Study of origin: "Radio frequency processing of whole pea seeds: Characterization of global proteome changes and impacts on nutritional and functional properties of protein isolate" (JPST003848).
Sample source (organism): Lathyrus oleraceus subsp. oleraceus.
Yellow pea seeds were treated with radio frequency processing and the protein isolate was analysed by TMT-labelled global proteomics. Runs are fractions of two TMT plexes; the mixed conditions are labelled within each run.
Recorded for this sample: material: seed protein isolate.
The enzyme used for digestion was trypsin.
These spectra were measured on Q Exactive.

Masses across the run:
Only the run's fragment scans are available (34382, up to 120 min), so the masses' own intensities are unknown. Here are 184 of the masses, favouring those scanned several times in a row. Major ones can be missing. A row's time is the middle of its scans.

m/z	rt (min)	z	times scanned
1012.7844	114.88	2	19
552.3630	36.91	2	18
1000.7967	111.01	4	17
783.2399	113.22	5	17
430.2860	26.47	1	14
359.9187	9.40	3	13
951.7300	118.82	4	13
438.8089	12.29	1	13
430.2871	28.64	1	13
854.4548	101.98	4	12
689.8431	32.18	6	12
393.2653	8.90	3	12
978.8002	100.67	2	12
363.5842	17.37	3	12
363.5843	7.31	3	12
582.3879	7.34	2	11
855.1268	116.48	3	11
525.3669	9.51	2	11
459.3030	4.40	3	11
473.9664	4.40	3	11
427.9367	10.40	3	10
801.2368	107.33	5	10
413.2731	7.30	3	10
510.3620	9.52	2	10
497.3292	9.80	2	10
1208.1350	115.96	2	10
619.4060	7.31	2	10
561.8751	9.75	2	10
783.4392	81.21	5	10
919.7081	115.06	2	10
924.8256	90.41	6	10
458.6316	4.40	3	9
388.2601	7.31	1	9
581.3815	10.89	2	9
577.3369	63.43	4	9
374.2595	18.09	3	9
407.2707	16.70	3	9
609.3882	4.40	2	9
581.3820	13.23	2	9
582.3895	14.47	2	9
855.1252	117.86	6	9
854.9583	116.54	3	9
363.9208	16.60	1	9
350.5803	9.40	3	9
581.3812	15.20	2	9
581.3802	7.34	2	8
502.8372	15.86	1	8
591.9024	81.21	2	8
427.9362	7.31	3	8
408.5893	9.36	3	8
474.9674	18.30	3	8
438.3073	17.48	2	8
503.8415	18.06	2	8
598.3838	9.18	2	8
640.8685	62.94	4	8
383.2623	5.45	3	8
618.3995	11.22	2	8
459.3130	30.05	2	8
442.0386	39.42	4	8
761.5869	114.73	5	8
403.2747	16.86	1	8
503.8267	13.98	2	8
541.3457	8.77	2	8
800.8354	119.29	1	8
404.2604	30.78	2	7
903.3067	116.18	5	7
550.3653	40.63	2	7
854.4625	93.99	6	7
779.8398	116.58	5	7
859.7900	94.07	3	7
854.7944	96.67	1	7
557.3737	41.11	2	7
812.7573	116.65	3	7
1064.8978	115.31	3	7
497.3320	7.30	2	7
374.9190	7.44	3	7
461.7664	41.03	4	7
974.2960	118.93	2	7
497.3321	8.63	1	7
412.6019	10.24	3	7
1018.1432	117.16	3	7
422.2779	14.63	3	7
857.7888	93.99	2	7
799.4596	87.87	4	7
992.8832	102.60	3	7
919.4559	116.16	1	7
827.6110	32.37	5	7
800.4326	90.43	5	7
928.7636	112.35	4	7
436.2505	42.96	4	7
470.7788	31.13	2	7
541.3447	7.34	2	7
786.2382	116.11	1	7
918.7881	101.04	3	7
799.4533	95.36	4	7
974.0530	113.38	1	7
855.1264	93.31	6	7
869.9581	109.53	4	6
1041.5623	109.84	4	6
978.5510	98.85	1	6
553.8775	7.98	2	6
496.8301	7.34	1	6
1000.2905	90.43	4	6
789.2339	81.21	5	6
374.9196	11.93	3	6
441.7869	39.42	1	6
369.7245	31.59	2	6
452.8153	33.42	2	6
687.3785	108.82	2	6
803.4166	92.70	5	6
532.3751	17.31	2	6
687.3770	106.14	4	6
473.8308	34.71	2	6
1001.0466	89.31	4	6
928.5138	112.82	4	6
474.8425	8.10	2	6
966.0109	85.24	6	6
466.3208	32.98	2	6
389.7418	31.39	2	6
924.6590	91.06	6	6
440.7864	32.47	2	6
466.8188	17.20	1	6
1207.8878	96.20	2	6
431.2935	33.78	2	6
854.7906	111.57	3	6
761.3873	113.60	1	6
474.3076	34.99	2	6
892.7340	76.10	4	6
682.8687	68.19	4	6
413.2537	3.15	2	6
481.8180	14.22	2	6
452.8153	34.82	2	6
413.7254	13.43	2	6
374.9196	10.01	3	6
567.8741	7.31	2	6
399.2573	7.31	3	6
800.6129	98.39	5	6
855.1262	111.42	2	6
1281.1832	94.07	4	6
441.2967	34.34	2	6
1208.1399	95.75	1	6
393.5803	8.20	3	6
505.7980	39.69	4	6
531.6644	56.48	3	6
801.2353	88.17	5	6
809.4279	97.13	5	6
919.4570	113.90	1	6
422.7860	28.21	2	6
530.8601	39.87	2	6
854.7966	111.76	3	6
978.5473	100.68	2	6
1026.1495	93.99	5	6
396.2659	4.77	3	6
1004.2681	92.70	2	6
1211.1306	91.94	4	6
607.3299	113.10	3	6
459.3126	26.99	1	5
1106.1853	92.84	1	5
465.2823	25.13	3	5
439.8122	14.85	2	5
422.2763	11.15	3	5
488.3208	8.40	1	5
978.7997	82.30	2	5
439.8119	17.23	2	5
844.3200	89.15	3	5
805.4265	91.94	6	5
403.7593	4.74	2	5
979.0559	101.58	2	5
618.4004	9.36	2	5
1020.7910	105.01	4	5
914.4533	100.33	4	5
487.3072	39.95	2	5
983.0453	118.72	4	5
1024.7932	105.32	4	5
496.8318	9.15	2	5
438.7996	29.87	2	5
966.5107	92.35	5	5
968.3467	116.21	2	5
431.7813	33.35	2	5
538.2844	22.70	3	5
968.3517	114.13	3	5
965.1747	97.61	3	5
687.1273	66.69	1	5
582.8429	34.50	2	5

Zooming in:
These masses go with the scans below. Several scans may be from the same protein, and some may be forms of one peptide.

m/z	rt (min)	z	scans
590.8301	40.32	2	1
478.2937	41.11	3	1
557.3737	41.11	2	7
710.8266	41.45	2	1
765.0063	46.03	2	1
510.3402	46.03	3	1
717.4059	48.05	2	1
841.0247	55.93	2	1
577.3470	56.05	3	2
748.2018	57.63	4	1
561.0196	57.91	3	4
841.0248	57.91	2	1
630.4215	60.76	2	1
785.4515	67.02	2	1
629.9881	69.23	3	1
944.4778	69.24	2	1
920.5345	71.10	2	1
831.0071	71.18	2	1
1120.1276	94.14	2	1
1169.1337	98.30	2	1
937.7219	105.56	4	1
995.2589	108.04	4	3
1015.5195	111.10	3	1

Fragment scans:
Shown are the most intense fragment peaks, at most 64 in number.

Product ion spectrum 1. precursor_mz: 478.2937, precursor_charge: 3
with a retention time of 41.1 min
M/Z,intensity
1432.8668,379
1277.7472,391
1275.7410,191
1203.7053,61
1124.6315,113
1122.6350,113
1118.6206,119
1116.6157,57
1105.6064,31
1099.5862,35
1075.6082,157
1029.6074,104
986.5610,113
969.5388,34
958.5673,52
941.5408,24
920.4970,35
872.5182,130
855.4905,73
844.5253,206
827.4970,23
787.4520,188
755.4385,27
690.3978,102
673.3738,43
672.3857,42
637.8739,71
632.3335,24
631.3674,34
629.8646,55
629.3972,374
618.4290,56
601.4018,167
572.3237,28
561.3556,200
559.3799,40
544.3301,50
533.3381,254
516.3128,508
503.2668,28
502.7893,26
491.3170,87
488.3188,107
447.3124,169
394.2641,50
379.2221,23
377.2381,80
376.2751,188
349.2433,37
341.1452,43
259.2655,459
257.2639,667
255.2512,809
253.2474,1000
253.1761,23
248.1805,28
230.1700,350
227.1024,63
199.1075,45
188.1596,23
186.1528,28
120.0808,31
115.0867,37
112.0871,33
Peptide candidates: {"(tmt)-FRLPENAK(tmt)": "99%"}
Protein: 18.1 kDa class I heat shock protein (HSP18.1, P19243)
Ions assigned:
112.0871	immonium R-NH3
120.0808	immonium F
230.1700	tag ion
341.1452	int(PEN)
349.2433	a1+
376.2751	y1+
377.2381	b1+
447.3124	y2+
516.3128	b2-NH3+
533.3381	b2+
544.3301	y3-NH3+
561.3556	y3+
618.4290	a3+
629.3972	b3-NH3+
672.3857	y4-H2O+
673.3738	y4-NH3+
690.3978	y4+
787.4520	y5+
844.5253	a5+
855.4905	b5-NH3+
872.5182	b5+
958.5673	a6+
969.5388	b6-NH3+
986.5610	b6+
1432.8668	parent+

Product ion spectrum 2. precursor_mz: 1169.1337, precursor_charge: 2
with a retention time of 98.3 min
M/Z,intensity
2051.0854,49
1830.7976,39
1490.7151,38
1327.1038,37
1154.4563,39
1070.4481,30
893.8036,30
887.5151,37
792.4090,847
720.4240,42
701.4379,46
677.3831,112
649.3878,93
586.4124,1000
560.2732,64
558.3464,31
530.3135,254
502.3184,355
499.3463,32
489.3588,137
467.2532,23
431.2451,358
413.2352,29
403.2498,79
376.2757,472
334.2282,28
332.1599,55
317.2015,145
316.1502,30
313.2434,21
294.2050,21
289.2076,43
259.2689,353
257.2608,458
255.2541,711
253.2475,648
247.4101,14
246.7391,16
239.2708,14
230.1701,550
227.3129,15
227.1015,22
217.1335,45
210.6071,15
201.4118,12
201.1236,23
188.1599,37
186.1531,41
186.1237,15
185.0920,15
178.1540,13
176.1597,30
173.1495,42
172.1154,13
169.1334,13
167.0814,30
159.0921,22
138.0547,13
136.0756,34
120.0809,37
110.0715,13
Peptide candidates: {"(tmt)-SNVFDPFSLDVWDPLK(tmt)": "99%"}
Protein: 18.1 kDa class I heat shock protein (HSP18.1, P19243)
Ions assigned:
120.0809	immonium F
159.0921	immonium W
201.1236	int(SL)
230.1701	tag ion
289.2076	a1+
316.1502	int(SLD)
317.2015	b1+
332.1599	int(PFS)
376.2757	y1+
403.2498	a2+
413.2352	b2-H2O+
431.2451	b2+
489.3588	y2+
502.3184	a3+
530.3135	b3+
560.2732	int(PFSLD)
586.4124	y3+
649.3878	a4+
677.3831	b4+
701.4379	y4+
792.4090	b5+
887.5151	y5+

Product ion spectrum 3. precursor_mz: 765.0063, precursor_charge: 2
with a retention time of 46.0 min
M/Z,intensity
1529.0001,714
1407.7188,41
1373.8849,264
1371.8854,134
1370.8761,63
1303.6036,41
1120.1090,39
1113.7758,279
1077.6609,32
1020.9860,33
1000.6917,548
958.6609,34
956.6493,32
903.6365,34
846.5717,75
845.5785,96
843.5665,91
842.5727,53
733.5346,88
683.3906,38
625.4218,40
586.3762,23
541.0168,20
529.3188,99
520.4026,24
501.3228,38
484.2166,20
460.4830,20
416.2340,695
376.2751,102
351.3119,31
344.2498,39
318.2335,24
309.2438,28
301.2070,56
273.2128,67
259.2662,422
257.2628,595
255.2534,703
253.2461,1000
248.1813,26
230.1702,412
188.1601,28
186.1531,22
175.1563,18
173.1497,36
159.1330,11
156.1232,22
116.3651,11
Peptide candidates: {"(tmt)-ADLPGLK(tmt)K(tmt)": "50%", "(tmt)-ADIPGLK(tmt)K(tmt)": "50%"}
Protein: 18.1 kDa class I heat shock protein (HSP18.1, P19243)
Ions assigned (first sequence):
230.1702	tag ion
273.2128	a1+
301.2070	b1+
376.2751	y1+
416.2340	b2+
501.3228	a3+
529.3188	b3+
625.4218	int(PGLK(tmt))
683.3906	b5+
733.5346	y2+
903.6365	y4+
1000.6917	y5+
1113.7758	y6+
1529.0001	parent+

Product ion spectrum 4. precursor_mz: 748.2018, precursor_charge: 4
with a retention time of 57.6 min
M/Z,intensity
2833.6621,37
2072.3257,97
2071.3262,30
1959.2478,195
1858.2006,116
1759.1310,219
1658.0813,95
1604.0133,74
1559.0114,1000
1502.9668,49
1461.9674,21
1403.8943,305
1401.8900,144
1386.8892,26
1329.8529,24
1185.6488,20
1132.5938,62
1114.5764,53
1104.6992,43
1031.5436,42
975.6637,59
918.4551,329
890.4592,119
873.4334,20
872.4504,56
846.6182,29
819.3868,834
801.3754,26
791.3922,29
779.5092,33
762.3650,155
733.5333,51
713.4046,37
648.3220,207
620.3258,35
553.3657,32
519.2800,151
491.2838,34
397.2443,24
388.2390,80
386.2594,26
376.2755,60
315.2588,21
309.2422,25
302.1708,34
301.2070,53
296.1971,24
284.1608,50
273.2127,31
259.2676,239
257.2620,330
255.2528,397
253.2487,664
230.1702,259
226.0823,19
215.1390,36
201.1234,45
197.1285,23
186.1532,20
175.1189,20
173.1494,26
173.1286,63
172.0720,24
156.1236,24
Peptide candidates: {"(tmt)-ASMENGVLTVTVPK(tmt)EEIK(tmt)K(tmt)": "98%"}
Protein: 18.1 kDa class I heat shock protein (HSP18.1, P19243)
Ions assigned:
172.0720	int(NG)
173.1286	int(TV-CO)
197.1285	int(VP)
201.1234	int(TV)
215.1390	int(LT)
230.1702	tag ion
273.2127	a1+
284.1608	int(TVT-H2O)
301.2070	b1+
302.1708	int(TVT)
376.2755	y1+
388.2390	b2+
397.2443	int(VTVP)
491.2838	a3+
519.2800	b3+
553.3657	y8+++
620.3258	a4+
648.3220	b4+
713.4046	int(PK(tmt)EE)
733.5333	y2+
762.3650	b5+
791.3922	a6+
801.3754	b6-H2O+
819.3868	b6+
846.6182	y3+
890.4592	a7+
918.4551	b7+
975.6637	y4+
1031.5436	b8+
1104.6992	y5+
1114.5764	b9-H2O+
1132.5938	b9+
1461.9674	y6+
1559.0114	y7+
1658.0813	y8+
1759.1310	y9+
1858.2006	y10+
1959.2478	y11+
2072.3257	y12+

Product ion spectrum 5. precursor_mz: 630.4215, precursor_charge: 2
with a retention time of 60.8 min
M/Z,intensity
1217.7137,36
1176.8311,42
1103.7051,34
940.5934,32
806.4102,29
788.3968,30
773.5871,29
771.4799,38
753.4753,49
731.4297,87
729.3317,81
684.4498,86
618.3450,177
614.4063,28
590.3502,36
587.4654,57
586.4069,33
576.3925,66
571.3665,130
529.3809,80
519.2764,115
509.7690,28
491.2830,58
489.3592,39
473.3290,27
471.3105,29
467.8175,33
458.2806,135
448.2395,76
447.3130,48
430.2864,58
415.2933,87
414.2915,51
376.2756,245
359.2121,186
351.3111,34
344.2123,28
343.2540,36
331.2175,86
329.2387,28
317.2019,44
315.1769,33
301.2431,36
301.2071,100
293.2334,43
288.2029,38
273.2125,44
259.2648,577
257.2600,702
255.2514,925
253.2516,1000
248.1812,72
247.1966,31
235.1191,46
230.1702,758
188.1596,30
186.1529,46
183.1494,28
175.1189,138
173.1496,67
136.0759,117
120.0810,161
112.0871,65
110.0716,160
Peptide candidates: {"(tmt)-EVLLSLK(tmt)": "75%"}
Protein: NAD(P)H dehydrogenase (quinone) (KIW84_056061, A0A9D4X1U1), if the peptide is right
Ions assigned:
230.1702	tag ion
331.2175	a1+
359.2121	b1+
376.2756	y1+
430.2864	a2+
458.2806	b2+
489.3592	y2+
571.3665	b3+
576.3925	y3+
684.4498	b4+
753.4753	b5-H2O+
771.4799	b5+

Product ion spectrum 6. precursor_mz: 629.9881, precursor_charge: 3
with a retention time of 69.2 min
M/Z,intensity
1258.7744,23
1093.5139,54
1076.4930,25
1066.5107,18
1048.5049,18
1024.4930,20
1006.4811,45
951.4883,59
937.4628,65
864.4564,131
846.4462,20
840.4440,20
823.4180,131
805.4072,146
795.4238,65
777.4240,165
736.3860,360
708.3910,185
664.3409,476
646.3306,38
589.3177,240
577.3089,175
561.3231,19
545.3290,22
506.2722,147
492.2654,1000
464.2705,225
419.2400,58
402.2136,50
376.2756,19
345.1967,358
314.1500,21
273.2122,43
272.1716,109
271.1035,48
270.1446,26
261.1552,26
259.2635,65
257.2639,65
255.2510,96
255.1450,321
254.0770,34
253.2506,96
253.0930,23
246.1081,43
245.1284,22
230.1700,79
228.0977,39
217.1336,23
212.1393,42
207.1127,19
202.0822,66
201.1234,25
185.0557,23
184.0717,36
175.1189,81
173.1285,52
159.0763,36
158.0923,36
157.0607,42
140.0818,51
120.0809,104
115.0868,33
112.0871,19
Peptide candidates: {"(tmt)-DFPFSNSSLSASFPR": "99%"}
Protein: a variant or close relative of 18.1 kDa class I heat shock protein (HSP18.1, P19243)
Ions assigned:
112.0871	immonium R-NH3
120.0809	immonium F
158.0923	y1-NH3+
159.0763	int(SA)
173.1285	int(SL-CO)
175.1189	y1+
184.0717	int(SN-H2O)
201.1234	int(SL)
202.0822	int(SN)
228.0977	int(SAS-H2O)
230.1700	tag ion
245.1284	y4-NH3++
246.1081	int(SAS)
255.1450	y2-NH3+
272.1716	y2+
345.1967	b1+
402.2136	y3-NH3+
419.2400	y3+
464.2705	a2+
492.2654	b2+
506.2722	y4+
561.3231	a3+
577.3089	y5+
589.3177	b3+
646.3306	y6-H2O+
664.3409	y6+
708.3910	a4+
736.3860	b4+
777.4240	y7+
795.4238	a5+
805.4072	b5-H2O+
823.4180	b5+
846.4462	y8-H2O+
864.4564	y8+
937.4628	b6+
951.4883	y9+
1006.4811	b7-H2O+
1024.4930	b7+
1048.5049	y10-NH3+
1093.5139	b8-H2O+

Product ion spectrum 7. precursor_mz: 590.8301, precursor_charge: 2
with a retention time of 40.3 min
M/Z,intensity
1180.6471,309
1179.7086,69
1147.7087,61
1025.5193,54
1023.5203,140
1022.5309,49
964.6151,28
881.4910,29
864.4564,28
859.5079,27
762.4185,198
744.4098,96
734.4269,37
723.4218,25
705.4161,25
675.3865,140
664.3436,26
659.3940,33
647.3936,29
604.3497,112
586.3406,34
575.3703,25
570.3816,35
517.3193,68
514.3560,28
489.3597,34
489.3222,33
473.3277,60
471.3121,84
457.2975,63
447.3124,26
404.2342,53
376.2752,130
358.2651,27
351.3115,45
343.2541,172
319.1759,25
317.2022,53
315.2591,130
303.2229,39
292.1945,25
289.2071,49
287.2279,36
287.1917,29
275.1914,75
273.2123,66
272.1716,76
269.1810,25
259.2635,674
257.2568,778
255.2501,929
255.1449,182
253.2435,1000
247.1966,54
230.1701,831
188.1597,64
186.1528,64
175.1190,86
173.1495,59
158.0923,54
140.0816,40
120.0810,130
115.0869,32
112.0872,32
Compared with scan 6, the neutral mass is about 707.30 Da lighter. Shared peaks include scan 6's y1+, y2+, y6+ and y8+. Shifted by that mass: that scan's b7+ to 317.2022 (b1+ here).
Peptide candidates: {"(tmt)-SSLSASFPR": "99%"}
Protein: a variant or close relative of 18.1 kDa class I heat shock protein (HSP18.1, P19243)
Ions assigned:
112.0872	immonium R-NH3
120.0810	immonium F
158.0923	y1-NH3+
175.1190	y1+
230.1701	tag ion
255.1449	y2-NH3+
272.1716	y2+
289.2071	a1+
317.2022	b1+
404.2342	b2+
489.3222	a3+
517.3193	b3+
586.3406	b4-H2O+
604.3497	b4+
647.3936	a5+
664.3436	y6+
675.3865	b5+
734.4269	a6+
744.4098	b6-H2O+
762.4185	b6+
864.4564	y8+
1180.6471	parent+

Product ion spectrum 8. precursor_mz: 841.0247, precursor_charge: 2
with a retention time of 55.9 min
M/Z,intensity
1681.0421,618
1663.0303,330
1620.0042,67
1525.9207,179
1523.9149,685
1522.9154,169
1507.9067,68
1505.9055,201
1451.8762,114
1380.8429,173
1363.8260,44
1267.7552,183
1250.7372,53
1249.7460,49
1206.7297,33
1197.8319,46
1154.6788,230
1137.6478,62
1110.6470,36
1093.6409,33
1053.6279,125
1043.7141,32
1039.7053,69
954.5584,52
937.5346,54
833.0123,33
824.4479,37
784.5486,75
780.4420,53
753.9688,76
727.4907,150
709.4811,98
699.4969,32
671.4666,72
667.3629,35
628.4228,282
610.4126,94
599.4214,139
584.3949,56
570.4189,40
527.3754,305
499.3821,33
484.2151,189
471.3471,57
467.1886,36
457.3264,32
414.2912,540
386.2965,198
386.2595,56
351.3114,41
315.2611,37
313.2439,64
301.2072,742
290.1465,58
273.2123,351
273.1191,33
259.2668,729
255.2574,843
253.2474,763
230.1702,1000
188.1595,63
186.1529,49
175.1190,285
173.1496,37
Peptide candidates: {"(tmt)-ALISLFK(tmt)FQR": "90%"}
Protein: Nuclear condensin complex subunit 3 C-terminal domain-containing protein (KIW84_053538, A0A9D5ADE6)
Ions assigned:
175.1190	y1+
230.1702	tag ion
273.2123	a1+
301.2072	b1+
386.2965	a2+
414.2912	b2+
499.3821	a3+
527.3754	b3+
699.4969	a5+
709.4811	b5-H2O+
727.4907	b5+
753.9688	b9++
937.5346	y5-NH3+
954.5584	y5+
1137.6478	y7-NH3+
1154.6788	y7+
1249.7460	y8-H2O+
1250.7372	y8-NH3+
1267.7552	y8+
1363.8260	y9-NH3+
1380.8429	y9+
1681.0421	parent+

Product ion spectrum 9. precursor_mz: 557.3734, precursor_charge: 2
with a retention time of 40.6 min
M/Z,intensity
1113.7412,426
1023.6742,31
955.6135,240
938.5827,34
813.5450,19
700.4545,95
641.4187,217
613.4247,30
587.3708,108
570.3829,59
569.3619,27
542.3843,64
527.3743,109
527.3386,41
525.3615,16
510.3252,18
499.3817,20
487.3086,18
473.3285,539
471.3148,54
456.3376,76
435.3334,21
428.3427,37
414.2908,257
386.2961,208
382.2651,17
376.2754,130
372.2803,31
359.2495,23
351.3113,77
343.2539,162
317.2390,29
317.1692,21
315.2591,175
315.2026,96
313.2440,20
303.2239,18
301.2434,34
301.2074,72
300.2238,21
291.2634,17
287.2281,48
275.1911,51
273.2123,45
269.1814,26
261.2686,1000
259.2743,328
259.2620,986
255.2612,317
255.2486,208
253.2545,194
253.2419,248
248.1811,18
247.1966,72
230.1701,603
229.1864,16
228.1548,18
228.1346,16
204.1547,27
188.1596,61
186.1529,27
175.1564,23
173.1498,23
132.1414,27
Peptide candidates: {"(tmt)-AILGGPK(tmt)": "65%"}
Protein: DUF4218 domain-containing protein (KIW84_074513, A0A9D4ZY66), if the peptide is right
Ions assigned:
228.1346	int(LGG)
230.1701	tag ion
273.2123	a1+
301.2074	b1+
359.2495	y1-NH3+
376.2754	y1+
386.2961	a2+
414.2908	b2+
473.3285	y2+
499.3817	a3+
527.3743	b3+
569.3619	y4-H2O+
587.3708	y4+
613.4247	a5+
641.4187	b5+
700.4545	y5+
813.5450	y6+
1113.7412	parent+

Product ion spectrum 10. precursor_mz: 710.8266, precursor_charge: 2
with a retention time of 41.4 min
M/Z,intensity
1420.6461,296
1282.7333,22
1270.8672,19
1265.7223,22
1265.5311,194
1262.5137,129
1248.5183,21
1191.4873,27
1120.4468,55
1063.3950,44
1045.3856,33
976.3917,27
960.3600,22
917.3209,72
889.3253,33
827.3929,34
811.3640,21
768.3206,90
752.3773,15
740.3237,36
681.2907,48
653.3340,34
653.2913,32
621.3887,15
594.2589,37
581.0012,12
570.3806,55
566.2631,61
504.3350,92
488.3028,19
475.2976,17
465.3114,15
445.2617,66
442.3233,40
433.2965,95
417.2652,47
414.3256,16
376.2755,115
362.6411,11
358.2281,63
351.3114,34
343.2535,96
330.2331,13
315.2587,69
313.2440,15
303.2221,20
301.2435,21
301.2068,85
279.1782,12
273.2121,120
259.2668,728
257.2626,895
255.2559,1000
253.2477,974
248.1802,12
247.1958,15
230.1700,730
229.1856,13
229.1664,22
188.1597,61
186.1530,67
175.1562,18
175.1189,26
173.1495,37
Peptide candidates: {"[+229.1629]-AGSC[+45.9877]SSC[+45.9877]AGK[+229.1629]": "90%"}
Protein: Ferredoxin-1, chloroplastic (PETF, P09911)
Ions assigned:
230.1700	tag ion
273.2121	a1+
301.2068	b1+
330.2331	a2+
358.2281	b2+
376.2755	y1+
417.2652	a3+
433.2965	y2+
445.2617	b3+
504.3350	y3+
566.2631	a4+
594.2589	b4+
653.2913	a5+
653.3340	y4+
681.2907	b5+
740.3237	a6+
768.3206	b6+
827.3929	y6+
889.3253	a7+
917.3209	b7+
976.3917	y7+
1045.3856	b9+
1120.4468	y9+
1420.6461	parent+

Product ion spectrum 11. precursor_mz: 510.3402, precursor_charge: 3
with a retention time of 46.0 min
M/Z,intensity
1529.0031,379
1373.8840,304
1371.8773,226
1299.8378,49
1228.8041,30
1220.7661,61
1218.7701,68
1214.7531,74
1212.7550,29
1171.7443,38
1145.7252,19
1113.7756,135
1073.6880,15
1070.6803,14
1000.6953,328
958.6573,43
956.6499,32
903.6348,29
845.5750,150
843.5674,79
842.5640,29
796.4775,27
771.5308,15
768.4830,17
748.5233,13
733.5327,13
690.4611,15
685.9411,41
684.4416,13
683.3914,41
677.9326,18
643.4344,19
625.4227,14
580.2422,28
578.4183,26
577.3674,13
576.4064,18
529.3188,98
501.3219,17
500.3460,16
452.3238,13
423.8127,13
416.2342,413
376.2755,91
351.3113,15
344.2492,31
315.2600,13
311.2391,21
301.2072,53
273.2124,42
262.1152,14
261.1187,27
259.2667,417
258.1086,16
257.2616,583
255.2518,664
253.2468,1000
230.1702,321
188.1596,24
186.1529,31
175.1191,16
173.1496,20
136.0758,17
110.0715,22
Peptide candidates: {"(tmt)-ADLPGLK(tmt)K(tmt)": "50%", "(tmt)-ADIPGLK(tmt)K(tmt)": "50%"}
Protein: 18.1 kDa class I heat shock protein (HSP18.1, P19243)
Ions assigned (first sequence):
230.1702	tag ion
273.2124	a1+
301.2072	b1+
376.2755	y1+
416.2342	b2+
423.8127	y3++
452.3238	y4++
501.3219	a3+
529.3188	b3+
577.3674	b7++
625.4227	int(PGLK(tmt))
683.3914	b5+
733.5327	y2+
768.4830	a6+
796.4775	b6+
903.6348	y4+
1000.6953	y5+
1113.7756	y6+
1228.8041	y7+
1529.0031	parent+

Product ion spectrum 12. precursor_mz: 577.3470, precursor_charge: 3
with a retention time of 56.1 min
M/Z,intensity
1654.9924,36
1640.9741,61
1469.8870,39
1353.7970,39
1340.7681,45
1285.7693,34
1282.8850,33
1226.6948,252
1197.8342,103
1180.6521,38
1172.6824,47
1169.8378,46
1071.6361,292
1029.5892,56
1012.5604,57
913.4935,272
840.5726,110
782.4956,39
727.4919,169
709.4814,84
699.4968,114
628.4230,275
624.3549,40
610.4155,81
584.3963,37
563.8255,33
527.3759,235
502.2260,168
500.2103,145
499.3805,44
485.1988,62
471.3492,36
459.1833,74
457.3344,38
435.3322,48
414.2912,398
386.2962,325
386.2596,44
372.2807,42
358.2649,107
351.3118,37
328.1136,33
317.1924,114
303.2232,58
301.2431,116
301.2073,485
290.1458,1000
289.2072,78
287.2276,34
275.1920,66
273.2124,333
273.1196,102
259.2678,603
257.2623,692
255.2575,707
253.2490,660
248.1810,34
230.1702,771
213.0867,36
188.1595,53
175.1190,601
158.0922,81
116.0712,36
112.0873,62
Peptide candidates: not identified

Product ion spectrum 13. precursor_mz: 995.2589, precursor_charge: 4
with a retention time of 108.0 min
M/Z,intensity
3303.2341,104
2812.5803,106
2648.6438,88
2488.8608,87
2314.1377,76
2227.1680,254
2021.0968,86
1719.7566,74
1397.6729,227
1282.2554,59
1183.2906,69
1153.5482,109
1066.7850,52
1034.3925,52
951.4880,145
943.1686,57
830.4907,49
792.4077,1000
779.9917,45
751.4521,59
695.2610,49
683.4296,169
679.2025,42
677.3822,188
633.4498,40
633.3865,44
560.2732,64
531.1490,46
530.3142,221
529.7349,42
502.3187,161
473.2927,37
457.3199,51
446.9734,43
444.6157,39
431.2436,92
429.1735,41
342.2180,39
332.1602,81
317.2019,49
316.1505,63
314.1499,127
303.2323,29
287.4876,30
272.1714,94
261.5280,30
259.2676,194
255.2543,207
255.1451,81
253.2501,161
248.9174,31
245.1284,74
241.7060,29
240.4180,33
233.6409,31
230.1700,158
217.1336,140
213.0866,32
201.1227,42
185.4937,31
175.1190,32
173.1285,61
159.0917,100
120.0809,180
Compared with scan 2, the neutral mass is about 1640.75 Da heavier. Shared peaks include scan 2's b1+, b2+, b3+, b4+ and b5+. Moved by the same mass: that scan's y3+ to 2227.1680 (y18+ here).
Peptide candidates: {"(tmt)-SNVFDPFSLDVWDPLK(tmt)DFPFSN(deam)SSLSASFPR": "90%"}
Protein: a variant or close relative of 18.1 kDa class I heat shock protein (HSP18.1, P19243)
Ions assigned:
120.0809	immonium F
159.0917	immonium W
173.1285	int(SL-CO)
175.1190	y1+
201.1227	int(SL)
213.0866	int(DP)
230.1700	tag ion
245.1284	y4-NH3++
255.1451	y2-NH3+
272.1714	y2+
314.1499	int(PFS-H2O)
316.1505	int(SLD)
317.2019	b1+
332.1602	int(PFS)
431.2436	b2+
473.2927	int(K(tmt)D)
502.3187	a3+
530.3142	b3+
560.2732	int(PFSLD)
677.3822	b4+
683.4296	int(DPLK(tmt))
792.4077	b5+
951.4880	y9+
1153.5482	y11+
1397.6729	y13+
2227.1680	y18+

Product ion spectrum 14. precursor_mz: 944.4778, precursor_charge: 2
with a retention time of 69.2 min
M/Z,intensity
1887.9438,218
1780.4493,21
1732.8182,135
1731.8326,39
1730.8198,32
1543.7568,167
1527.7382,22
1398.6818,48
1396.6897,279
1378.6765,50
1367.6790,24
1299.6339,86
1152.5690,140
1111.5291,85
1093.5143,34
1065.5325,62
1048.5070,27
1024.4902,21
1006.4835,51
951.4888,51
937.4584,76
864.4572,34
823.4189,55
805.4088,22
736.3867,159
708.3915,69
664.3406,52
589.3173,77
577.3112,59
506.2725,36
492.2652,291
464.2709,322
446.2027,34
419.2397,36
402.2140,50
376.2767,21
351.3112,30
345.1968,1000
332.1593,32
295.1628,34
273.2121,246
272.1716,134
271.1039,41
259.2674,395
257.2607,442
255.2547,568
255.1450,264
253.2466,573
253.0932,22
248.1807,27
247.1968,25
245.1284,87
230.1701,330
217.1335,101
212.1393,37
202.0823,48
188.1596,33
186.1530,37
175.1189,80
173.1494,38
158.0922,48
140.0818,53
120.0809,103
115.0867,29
The same neutral mass as scan 6, in a different charge state and at about the same time. Recurring here: that scan's y1+, y2+, y3+, y4+, y5+, y6+, y8+ and y9+.
Peptide candidates: {"(tmt)-DFPFSNSSLSASFPR": "99%"}
Protein: a variant or close relative of 18.1 kDa class I heat shock protein (HSP18.1, P19243)
Ions assigned:
120.0809	immonium F
158.0922	y1-NH3+
175.1189	y1+
202.0823	int(SN)
217.1335	int(FP-CO)
230.1701	tag ion
245.1284	int(FP)
255.1450	y2-NH3+
272.1716	y2+
332.1593	int(PFS)
345.1968	b1+
402.2140	y3-NH3+
419.2397	y3+
446.2027	int(PFSN)
464.2709	a2+
492.2652	b2+
506.2725	y4+
577.3112	y5+
589.3173	b3+
664.3406	y6+
708.3915	a4+
736.3867	b4+
805.4088	b5-H2O+
823.4189	b5+
864.4572	y8+
937.4584	b6+
951.4888	y9+
1006.4835	b7-H2O+
1024.4902	b7+
1048.5070	y10-NH3+
1065.5325	y10+
1093.5143	b8-H2O+
1111.5291	b8+
1152.5690	y11+
1299.6339	y12+
1378.6765	y13-H2O+
1396.6897	y13+
1543.7568	y14+
1887.9438	parent+

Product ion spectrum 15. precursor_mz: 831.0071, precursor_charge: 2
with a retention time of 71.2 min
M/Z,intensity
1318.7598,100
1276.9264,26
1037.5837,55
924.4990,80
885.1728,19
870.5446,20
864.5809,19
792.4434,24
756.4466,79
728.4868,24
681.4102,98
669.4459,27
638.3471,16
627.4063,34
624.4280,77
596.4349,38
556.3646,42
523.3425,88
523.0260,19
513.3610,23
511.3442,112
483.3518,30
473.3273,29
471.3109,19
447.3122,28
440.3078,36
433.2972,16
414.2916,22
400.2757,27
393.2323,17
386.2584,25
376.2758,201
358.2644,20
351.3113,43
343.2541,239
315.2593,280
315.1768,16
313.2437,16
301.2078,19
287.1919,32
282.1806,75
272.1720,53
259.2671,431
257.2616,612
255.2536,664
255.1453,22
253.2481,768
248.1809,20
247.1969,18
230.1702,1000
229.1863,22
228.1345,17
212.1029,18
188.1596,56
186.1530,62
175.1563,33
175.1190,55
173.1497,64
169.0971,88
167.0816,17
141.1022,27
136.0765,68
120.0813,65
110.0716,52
Peptide candidates: {"(tmt)-LPALLNEGTFK(tmt)": "99%"}
Protein: Chalcone-flavonone isomerase family protein (KIW84_066406, A0A9D5ADT0)
Ions assigned:
120.0813	immonium F
230.1702	tag ion
282.1806	int(PAL)
315.2593	a1+
343.2541	b1+
358.2644	y1-H2O+
376.2758	y1+
440.3078	b2+
483.3518	a3+
511.3442	b3+
523.3425	y2+
596.4349	a4+
624.4280	b4+
638.3471	int(PALLNE)
681.4102	y4+
792.4434	y5-H2O+
924.4990	y6+
1037.5837	y7+
1318.7598	y10+

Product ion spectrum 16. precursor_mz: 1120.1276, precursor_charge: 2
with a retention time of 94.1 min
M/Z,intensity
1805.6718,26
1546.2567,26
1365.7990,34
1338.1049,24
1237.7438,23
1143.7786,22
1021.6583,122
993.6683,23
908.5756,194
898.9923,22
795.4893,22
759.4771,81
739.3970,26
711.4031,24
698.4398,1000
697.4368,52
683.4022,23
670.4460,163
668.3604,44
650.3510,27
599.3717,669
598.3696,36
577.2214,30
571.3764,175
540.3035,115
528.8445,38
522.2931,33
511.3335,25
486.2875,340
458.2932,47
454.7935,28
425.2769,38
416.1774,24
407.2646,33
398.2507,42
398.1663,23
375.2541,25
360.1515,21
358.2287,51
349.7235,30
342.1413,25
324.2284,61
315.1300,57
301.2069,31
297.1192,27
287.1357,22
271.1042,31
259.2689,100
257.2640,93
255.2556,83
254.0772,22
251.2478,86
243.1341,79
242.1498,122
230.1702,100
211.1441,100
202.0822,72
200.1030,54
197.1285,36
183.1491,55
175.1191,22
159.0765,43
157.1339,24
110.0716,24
Peptide candidates: {"(tmt)-AGQLVPLLTDAGAIASNSAQL": "99%"}
Protein: Glutaredoxin (KIW84_053388, A0A9D5AG68)
Ions assigned:
159.0765	int(AS)
183.1491	int(PL-CO)
197.1285	int(VP)
200.1030	int(AQ)
202.0822	int(SN)
211.1441	int(PL)
230.1702	tag ion
242.1498	y2-H2O+
243.1341	y2-NH3+
287.1357	int(SAQ)
301.2069	b1+
315.1300	int(DAGA)
324.2284	int(PLL)
358.2287	b2+
360.1515	int(ASNS)
425.2769	int(PLLT)
458.2932	a3+
486.2875	b3+
540.3035	int(PLLTD)
571.3764	a4+
599.3717	b4+
670.4460	a5+
698.4398	b5+
795.4893	b6+
908.5756	b7+
993.6683	a8+
1021.6583	b8+
1237.7438	b10+
1365.7990	b12+

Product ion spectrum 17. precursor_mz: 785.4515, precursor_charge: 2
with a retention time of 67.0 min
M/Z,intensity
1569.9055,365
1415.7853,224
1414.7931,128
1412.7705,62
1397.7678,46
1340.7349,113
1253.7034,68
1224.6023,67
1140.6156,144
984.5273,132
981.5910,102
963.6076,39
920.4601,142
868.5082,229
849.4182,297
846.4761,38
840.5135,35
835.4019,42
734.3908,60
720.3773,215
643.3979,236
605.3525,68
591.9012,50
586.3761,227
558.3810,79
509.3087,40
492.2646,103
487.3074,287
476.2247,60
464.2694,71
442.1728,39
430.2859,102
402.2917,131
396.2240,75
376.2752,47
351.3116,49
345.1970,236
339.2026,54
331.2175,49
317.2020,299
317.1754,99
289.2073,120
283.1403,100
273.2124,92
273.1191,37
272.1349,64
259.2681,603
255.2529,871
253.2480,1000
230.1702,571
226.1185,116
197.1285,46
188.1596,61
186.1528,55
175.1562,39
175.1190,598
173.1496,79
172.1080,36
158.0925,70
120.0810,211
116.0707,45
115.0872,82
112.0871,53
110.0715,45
Peptide candidates: {"(tmt)-SIGVGPQLIWDR": "99%"}
Protein: Citrate synthase (KIW84_013593, A0A9D5GYC5)
Ions assigned:
112.0871	immonium R-NH3
158.0925	y1-NH3+
175.1190	y1+
230.1702	tag ion
272.1349	y2-H2O+
273.1191	y2-NH3+
283.1403	int(GPQ)
289.2073	a1+
317.2020	b1+
339.2026	int(PQL)
396.2240	int(GPQL)
402.2917	a2+
430.2859	b2+
476.2247	y3+
487.3074	b3+
558.3810	a4+
586.3761	b4+
643.3979	b5+
840.5135	a7+
868.5082	b7+
981.5910	b8+
984.5273	y8+
1140.6156	y10+
1253.7034	y11+
Probable co-eluting peptide: (tmt)-DFLEDAFNVNR [z=2] - b2+ 492.2646, b3+ 605.3525, y6+ 720.3773, b4+ 734.3908, y7+ 835.4019, b5+ 849.4182, b6+ 920.4601, y10+ 1224.6023

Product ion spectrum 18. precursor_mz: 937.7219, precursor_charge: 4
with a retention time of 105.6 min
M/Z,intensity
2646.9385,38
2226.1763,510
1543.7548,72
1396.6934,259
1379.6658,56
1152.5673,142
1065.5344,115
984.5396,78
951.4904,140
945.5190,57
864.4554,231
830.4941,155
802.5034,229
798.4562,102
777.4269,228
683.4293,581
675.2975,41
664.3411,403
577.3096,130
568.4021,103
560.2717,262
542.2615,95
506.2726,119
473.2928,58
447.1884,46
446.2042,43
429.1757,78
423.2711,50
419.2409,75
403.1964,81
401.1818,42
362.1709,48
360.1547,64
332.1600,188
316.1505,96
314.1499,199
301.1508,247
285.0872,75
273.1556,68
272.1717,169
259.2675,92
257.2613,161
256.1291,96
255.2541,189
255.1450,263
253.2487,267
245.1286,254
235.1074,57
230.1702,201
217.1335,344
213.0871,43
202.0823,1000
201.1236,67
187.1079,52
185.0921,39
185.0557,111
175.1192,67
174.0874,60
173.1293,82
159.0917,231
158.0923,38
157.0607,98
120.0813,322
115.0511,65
Relative to scan 13, this peptide measures about 230.15 Da lighter. Shared peaks include that scan's y1+, y2+ and y9+.
Peptide candidates: {"SNVFDPFSLDVWDPLK(tmt)DFPFSNSSLSASFPR": "99%"}
Protein: a variant or close relative of 18.1 kDa class I heat shock protein (HSP18.1, P19243)
Ions assigned:
120.0813	immonium F
158.0923	y1-NH3+
159.0917	immonium W
173.1293	int(SL-CO)
174.0874	a2+
175.1192	y1+
185.0557	b2-NH3+
185.0921	int(DP-CO)
201.1236	int(SL)
202.0823	b2+
213.0871	int(DP)
230.1702	tag ion
235.1074	int(FS)
245.1286	y4-NH3++
255.1450	y2-NH3+
272.1717	y2+
273.1556	a3+
301.1508	b3+
314.1499	int(PFS-H2O)
316.1505	int(SLD)
332.1600	int(PFS)
360.1547	int(FDP)
362.1709	int(VFD)
401.1818	int(DVW)
403.1964	int(ASFP)
419.2409	y3+
446.2042	int(PFSN)
447.1884	int(DPFS)
473.2928	int(K(tmt)D)
506.2726	y4+
560.2717	int(PFSLD)
568.4021	int(PLK(tmt))
577.3096	y5+
664.3411	y6+
683.4293	int(DPLK(tmt))
777.4269	y7+
830.4941	int(PLK(tmt)DF)
864.4554	y8+
951.4904	y9+
1065.5344	y10+
1152.5673	y11+
1379.6658	y13-NH3+
1396.6934	y13+
1543.7548	y14+
2226.1763	y18+

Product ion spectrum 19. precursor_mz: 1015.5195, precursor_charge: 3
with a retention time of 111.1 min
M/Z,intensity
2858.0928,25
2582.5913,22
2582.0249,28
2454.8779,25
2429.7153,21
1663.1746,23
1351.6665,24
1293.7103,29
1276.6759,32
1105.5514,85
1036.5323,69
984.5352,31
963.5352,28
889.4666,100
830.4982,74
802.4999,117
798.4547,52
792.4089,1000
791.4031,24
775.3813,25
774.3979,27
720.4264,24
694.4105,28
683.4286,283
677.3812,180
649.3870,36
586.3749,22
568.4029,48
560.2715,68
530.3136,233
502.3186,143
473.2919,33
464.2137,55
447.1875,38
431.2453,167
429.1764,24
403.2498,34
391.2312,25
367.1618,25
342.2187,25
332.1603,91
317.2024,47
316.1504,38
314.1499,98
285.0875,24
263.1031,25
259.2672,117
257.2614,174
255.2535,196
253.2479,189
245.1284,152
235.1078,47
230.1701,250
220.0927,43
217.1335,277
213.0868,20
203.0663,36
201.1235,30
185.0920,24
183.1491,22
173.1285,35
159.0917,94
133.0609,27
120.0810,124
Against scan 2, the neutral mass is about 707.28 Da heavier. Recurring here: that scan's b1+, b2+, b3+, b4+ and b5+. Shifted by that mass: scan 2's y3+ to 1293.7103 (y9+ here).
Peptide candidates: {"(tmt)-SNVFDPFSLDVWDPLK(tmt)DFPFSN": "99%"}
Protein: 18.1 kDa class I heat shock protein (HSP18.1, P19243)
Ions assigned:
120.0810	immonium F
133.0609	y1+
159.0917	immonium W
173.1285	int(SL-CO)
185.0920	int(DP-CO)
201.1235	int(SL)
203.0663	y2-NH3+
213.0868	int(DP)
217.1335	int(PF-CO)
220.0927	y2+
230.1701	tag ion
235.1078	int(FS)
245.1284	int(PF)
263.1031	int(FD)
314.1499	int(PFS-H2O)
316.1504	int(SLD)
317.2024	b1+
332.1603	int(PFS)
367.1618	y3+
403.2498	a2+
431.2453	b2+
447.1875	y4-NH3+
464.2137	y4+
473.2919	int(K(tmt)D)
502.3186	a3+
530.3136	b3+
560.2715	int(PFSLD)
568.4029	int(PLK(tmt))
586.3749	int(LK(tmt)D)
649.3870	a4+
677.3812	b4+
683.4286	int(DPLK(tmt))
774.3979	b5-H2O+
775.3813	b5-NH3+
792.4089	b5+
830.4982	int(PLK(tmt)DF)
889.4666	b6+
1036.5323	b7+
1105.5514	b8-H2O+
1276.6759	y9-NH3+
1293.7103	y9+
1351.6665	b10+

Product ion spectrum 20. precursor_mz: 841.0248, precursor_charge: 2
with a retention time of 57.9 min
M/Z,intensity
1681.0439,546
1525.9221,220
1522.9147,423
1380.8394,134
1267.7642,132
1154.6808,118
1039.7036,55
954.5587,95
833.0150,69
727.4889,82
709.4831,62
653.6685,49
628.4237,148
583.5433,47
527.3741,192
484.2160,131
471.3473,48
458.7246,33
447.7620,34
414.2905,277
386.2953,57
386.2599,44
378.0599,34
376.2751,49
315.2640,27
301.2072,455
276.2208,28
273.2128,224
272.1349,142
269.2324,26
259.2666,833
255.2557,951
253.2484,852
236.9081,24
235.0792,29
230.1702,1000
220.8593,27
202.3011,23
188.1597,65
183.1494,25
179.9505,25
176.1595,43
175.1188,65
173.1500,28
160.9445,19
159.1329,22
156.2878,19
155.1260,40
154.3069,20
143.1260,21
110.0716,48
Same precursor as scan 8, but 2 min later. The peaks in common include that scan's b2+, b3+, b5+, y1+, y5+, y7+, y8+ and y9+.
Peptide candidates: {"(tmt)-ALISLFK(tmt)FQR": "90%"}
Protein: Nuclear condensin complex subunit 3 C-terminal domain-containing protein (KIW84_053538, A0A9D5ADE6)
Ions assigned:
175.1188	y1+
230.1702	tag ion
273.2128	a1+
301.2072	b1+
386.2953	a2+
414.2905	b2+
527.3741	b3+
709.4831	b5-H2O+
727.4889	b5+
954.5587	y5+
1154.6808	y7+
1267.7642	y8+
1380.8394	y9+
1681.0439	parent+

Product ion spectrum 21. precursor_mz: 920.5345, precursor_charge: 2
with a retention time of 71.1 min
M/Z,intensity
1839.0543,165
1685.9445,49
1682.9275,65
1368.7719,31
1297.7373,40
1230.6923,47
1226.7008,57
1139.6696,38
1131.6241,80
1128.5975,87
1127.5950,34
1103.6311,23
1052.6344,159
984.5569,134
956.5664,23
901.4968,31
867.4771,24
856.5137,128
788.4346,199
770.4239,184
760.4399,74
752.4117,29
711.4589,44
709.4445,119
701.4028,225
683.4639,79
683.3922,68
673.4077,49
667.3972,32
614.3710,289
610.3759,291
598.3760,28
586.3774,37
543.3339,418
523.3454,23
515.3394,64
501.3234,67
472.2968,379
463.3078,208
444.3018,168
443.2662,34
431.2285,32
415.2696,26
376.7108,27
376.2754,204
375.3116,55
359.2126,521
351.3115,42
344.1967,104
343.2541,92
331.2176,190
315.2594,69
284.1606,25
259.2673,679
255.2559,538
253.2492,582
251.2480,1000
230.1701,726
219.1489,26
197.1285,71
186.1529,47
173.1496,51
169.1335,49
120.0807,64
Peptide candidates: {"(tmt)-ELAASSPVFVFSK(tmt)": "99%"}
Protein: Glutaredoxin (KIW84_053388, A0A9D5AG68)
Ions assigned:
120.0807	immonium F
169.1335	int(PV-CO)
197.1285	int(PV)
230.1701	tag ion
284.1606	int(SPV)
331.2176	a1+
344.1967	int(PVF)
359.2126	b1+
376.2754	y1+
431.2285	int(SPVF)
443.2662	int(PVFV)
444.3018	a2+
463.3078	y2+
472.2968	b2+
515.3394	a3+
543.3339	b3+
586.3774	a4+
610.3759	y3+
614.3710	b4+
673.4077	a5+
683.3922	b5-H2O+
701.4028	b5+
709.4445	y4+
760.4399	a6+
770.4239	b6-H2O+
788.4346	b6+
856.5137	y5+
867.4771	b7-H2O+
956.5664	a8+
984.5569	b8+
1052.6344	y7+
1103.6311	a9+
1131.6241	b9+
1139.6696	y8+
1226.7008	y9+
1230.6923	b10+
1297.7373	y10+
1368.7719	y11+
Probable co-eluting peptide: (tmt)-LTGPIPESFGSFK(tmt) [z=2] - b3+ 501.3234, y2+ 523.3454, b4+ 598.3760, y4+ 667.3972, b5+ 711.4589, y6+ 901.4968, y8+ 1127.5950

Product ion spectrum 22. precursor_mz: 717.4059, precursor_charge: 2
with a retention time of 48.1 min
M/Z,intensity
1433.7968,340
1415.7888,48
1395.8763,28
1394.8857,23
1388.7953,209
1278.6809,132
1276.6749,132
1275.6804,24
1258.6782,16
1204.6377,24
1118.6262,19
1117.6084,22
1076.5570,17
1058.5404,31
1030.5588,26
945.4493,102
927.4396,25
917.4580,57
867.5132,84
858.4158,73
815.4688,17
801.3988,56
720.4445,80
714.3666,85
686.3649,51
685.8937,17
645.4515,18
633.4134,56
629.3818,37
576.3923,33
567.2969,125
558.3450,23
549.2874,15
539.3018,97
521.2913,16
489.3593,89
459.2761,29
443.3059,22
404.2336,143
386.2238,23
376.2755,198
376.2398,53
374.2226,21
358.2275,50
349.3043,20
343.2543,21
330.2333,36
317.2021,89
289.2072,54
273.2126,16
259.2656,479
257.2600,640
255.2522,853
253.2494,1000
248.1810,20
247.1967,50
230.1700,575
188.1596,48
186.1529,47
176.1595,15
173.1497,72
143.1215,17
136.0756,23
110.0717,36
Peptide candidates: {"(tmt)-SSYFSGSLK(tmt)": "99%"}
Protein: Peptidase A1 domain-containing protein (KIW84_051575, A0A9D4WME7)
Ions assigned:
136.0756	immonium Y
230.1700	tag ion
289.2072	a1+
317.2021	b1+
376.2398	a2+
376.2755	y1+
386.2238	b2-H2O+
404.2336	b2+
489.3593	y2+
539.3018	a3+
549.2874	b3-H2O+
567.2969	b3+
576.3923	y3+
633.4134	y4+
714.3666	b4+
720.4445	y5+
801.3988	b5+
858.4158	b6+
867.5132	y6+
917.4580	a7+
927.4396	b7-H2O+
945.4493	b7+
1058.5404	b8+
1117.6084	y8+
1433.7968	parent+

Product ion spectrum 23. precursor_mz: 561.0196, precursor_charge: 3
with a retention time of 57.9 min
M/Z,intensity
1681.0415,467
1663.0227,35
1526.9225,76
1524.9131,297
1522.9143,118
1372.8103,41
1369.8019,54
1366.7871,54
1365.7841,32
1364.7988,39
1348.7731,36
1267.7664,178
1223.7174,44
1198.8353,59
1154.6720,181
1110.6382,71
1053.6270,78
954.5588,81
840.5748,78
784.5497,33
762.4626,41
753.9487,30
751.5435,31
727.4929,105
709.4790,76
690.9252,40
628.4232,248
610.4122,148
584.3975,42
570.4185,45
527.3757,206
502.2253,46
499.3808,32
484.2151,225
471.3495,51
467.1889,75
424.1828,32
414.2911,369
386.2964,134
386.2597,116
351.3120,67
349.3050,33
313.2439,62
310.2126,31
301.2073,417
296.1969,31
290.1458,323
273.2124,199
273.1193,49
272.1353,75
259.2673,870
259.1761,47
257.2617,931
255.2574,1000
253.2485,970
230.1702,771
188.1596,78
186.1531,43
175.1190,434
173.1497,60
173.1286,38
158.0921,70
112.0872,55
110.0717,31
Same neutral mass as scan 20, in a different charge state and at about the same time. Recurring here: that scan's b1+, b2+, b3+, b5+, y1+, y5+, y7+ and y8+.
Peptide candidates: {"(tmt)-ALISLFK(tmt)FQR": "90%"}
Protein: Nuclear condensin complex subunit 3 C-terminal domain-containing protein (KIW84_053538, A0A9D5ADE6)
Ions assigned:
112.0872	immonium R-NH3
158.0921	y1-NH3+
175.1190	y1+
230.1702	tag ion
273.2124	a1+
301.2073	b1+
386.2964	a2+
414.2911	b2+
499.3808	a3+
527.3757	b3+
690.9252	y9++
709.4790	b5-H2O+
727.4929	b5+
954.5588	y5+
1154.6720	y7+
1267.7664	y8+

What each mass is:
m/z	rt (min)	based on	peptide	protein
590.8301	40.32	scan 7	(tmt)-SSLSASFPR	a variant or close relative of HSP18.1
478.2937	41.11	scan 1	(tmt)-FRLPENAK(tmt)	HSP18.1
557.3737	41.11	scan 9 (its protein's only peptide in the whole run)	(tmt)-AILGGPK(tmt) (uncertain)	DUF4218 domain-containing protein (A0A9D4ZY66), if the peptide is right (rests on one peptide)
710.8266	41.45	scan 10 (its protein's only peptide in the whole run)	[+229.1629]-AGSC[+45.9877]SSC[+45.9877]AGK[+229.1629]	PETF (rests on one peptide)
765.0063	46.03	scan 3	(tmt)-ADLPGLK(tmt)K(tmt) (I or L uncertain)	HSP18.1
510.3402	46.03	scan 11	(tmt)-ADLPGLK(tmt)K(tmt) (I or L uncertain)	HSP18.1
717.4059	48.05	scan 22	(tmt)-SSYFSGSLK(tmt)	Peptidase A1 domain-containing protein (A0A9D4WME7)
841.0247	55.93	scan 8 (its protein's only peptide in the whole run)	(tmt)-ALISLFK(tmt)FQR	Nuclear condensin complex subunit 3 C-terminal domain-containing protein (A0A9D5ADE6) (rests on one peptide)
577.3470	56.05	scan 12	unassigned	-
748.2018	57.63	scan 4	(tmt)-ASMENGVLTVTVPK(tmt)EEIK(tmt)K(tmt)	HSP18.1
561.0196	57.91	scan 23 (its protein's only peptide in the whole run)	(tmt)-ALISLFK(tmt)FQR	Nuclear condensin complex subunit 3 C-terminal domain-containing protein (A0A9D5ADE6) (rests on one peptide)
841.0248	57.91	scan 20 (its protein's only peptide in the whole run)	(tmt)-ALISLFK(tmt)FQR	Nuclear condensin complex subunit 3 C-terminal domain-containing protein (A0A9D5ADE6) (rests on one peptide)
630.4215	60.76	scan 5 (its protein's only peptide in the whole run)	(tmt)-EVLLSLK(tmt) (uncertain)	NAD(P)H dehydrogenase (quinone) (A0A9D4X1U1), if the peptide is right (rests on one peptide)
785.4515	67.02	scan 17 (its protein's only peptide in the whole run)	(tmt)-SIGVGPQLIWDR	Citrate synthase (A0A9D5GYC5) (rests on one peptide)
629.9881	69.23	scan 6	(tmt)-DFPFSNSSLSASFPR	a variant or close relative of HSP18.1
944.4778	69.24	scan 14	(tmt)-DFPFSNSSLSASFPR	a variant or close relative of HSP18.1
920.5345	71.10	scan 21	(tmt)-ELAASSPVFVFSK(tmt)	Glutaredoxin (A0A9D5AG68)
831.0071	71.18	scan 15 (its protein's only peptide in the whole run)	(tmt)-LPALLNEGTFK(tmt)	Chalcone-flavonone isomerase family protein (A0A9D5ADT0) (rests on one peptide)
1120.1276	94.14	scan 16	(tmt)-AGQLVPLLTDAGAIASNSAQL	Glutaredoxin (A0A9D5AG68)
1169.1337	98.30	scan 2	(tmt)-SNVFDPFSLDVWDPLK(tmt)	HSP18.1
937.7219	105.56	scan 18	SNVFDPFSLDVWDPLK(tmt)DFPFSNSSLSASFPR	a variant or close relative of HSP18.1
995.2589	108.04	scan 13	(tmt)-SNVFDPFSLDVWDPLK(tmt)DFPFSN(deam)SSLSASFPR	a variant or close relative of HSP18.1
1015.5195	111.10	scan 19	(tmt)-SNVFDPFSLDVWDPLK(tmt)DFPFSN	HSP18.1

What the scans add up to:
- Scans 1, 2, 3, 4, 6, 7, 11, 13, 14, 18 and 19: 8 peptides of 18.1 kDa class I heat shock protein (HSP18.1, P19243) or of its close relatives.
- Scans 16 and 21: 2 peptides of Glutaredoxin (KIW84_053388, A0A9D5AG68). These scans cover residues 26-38 and 107-127 of its 127 residues.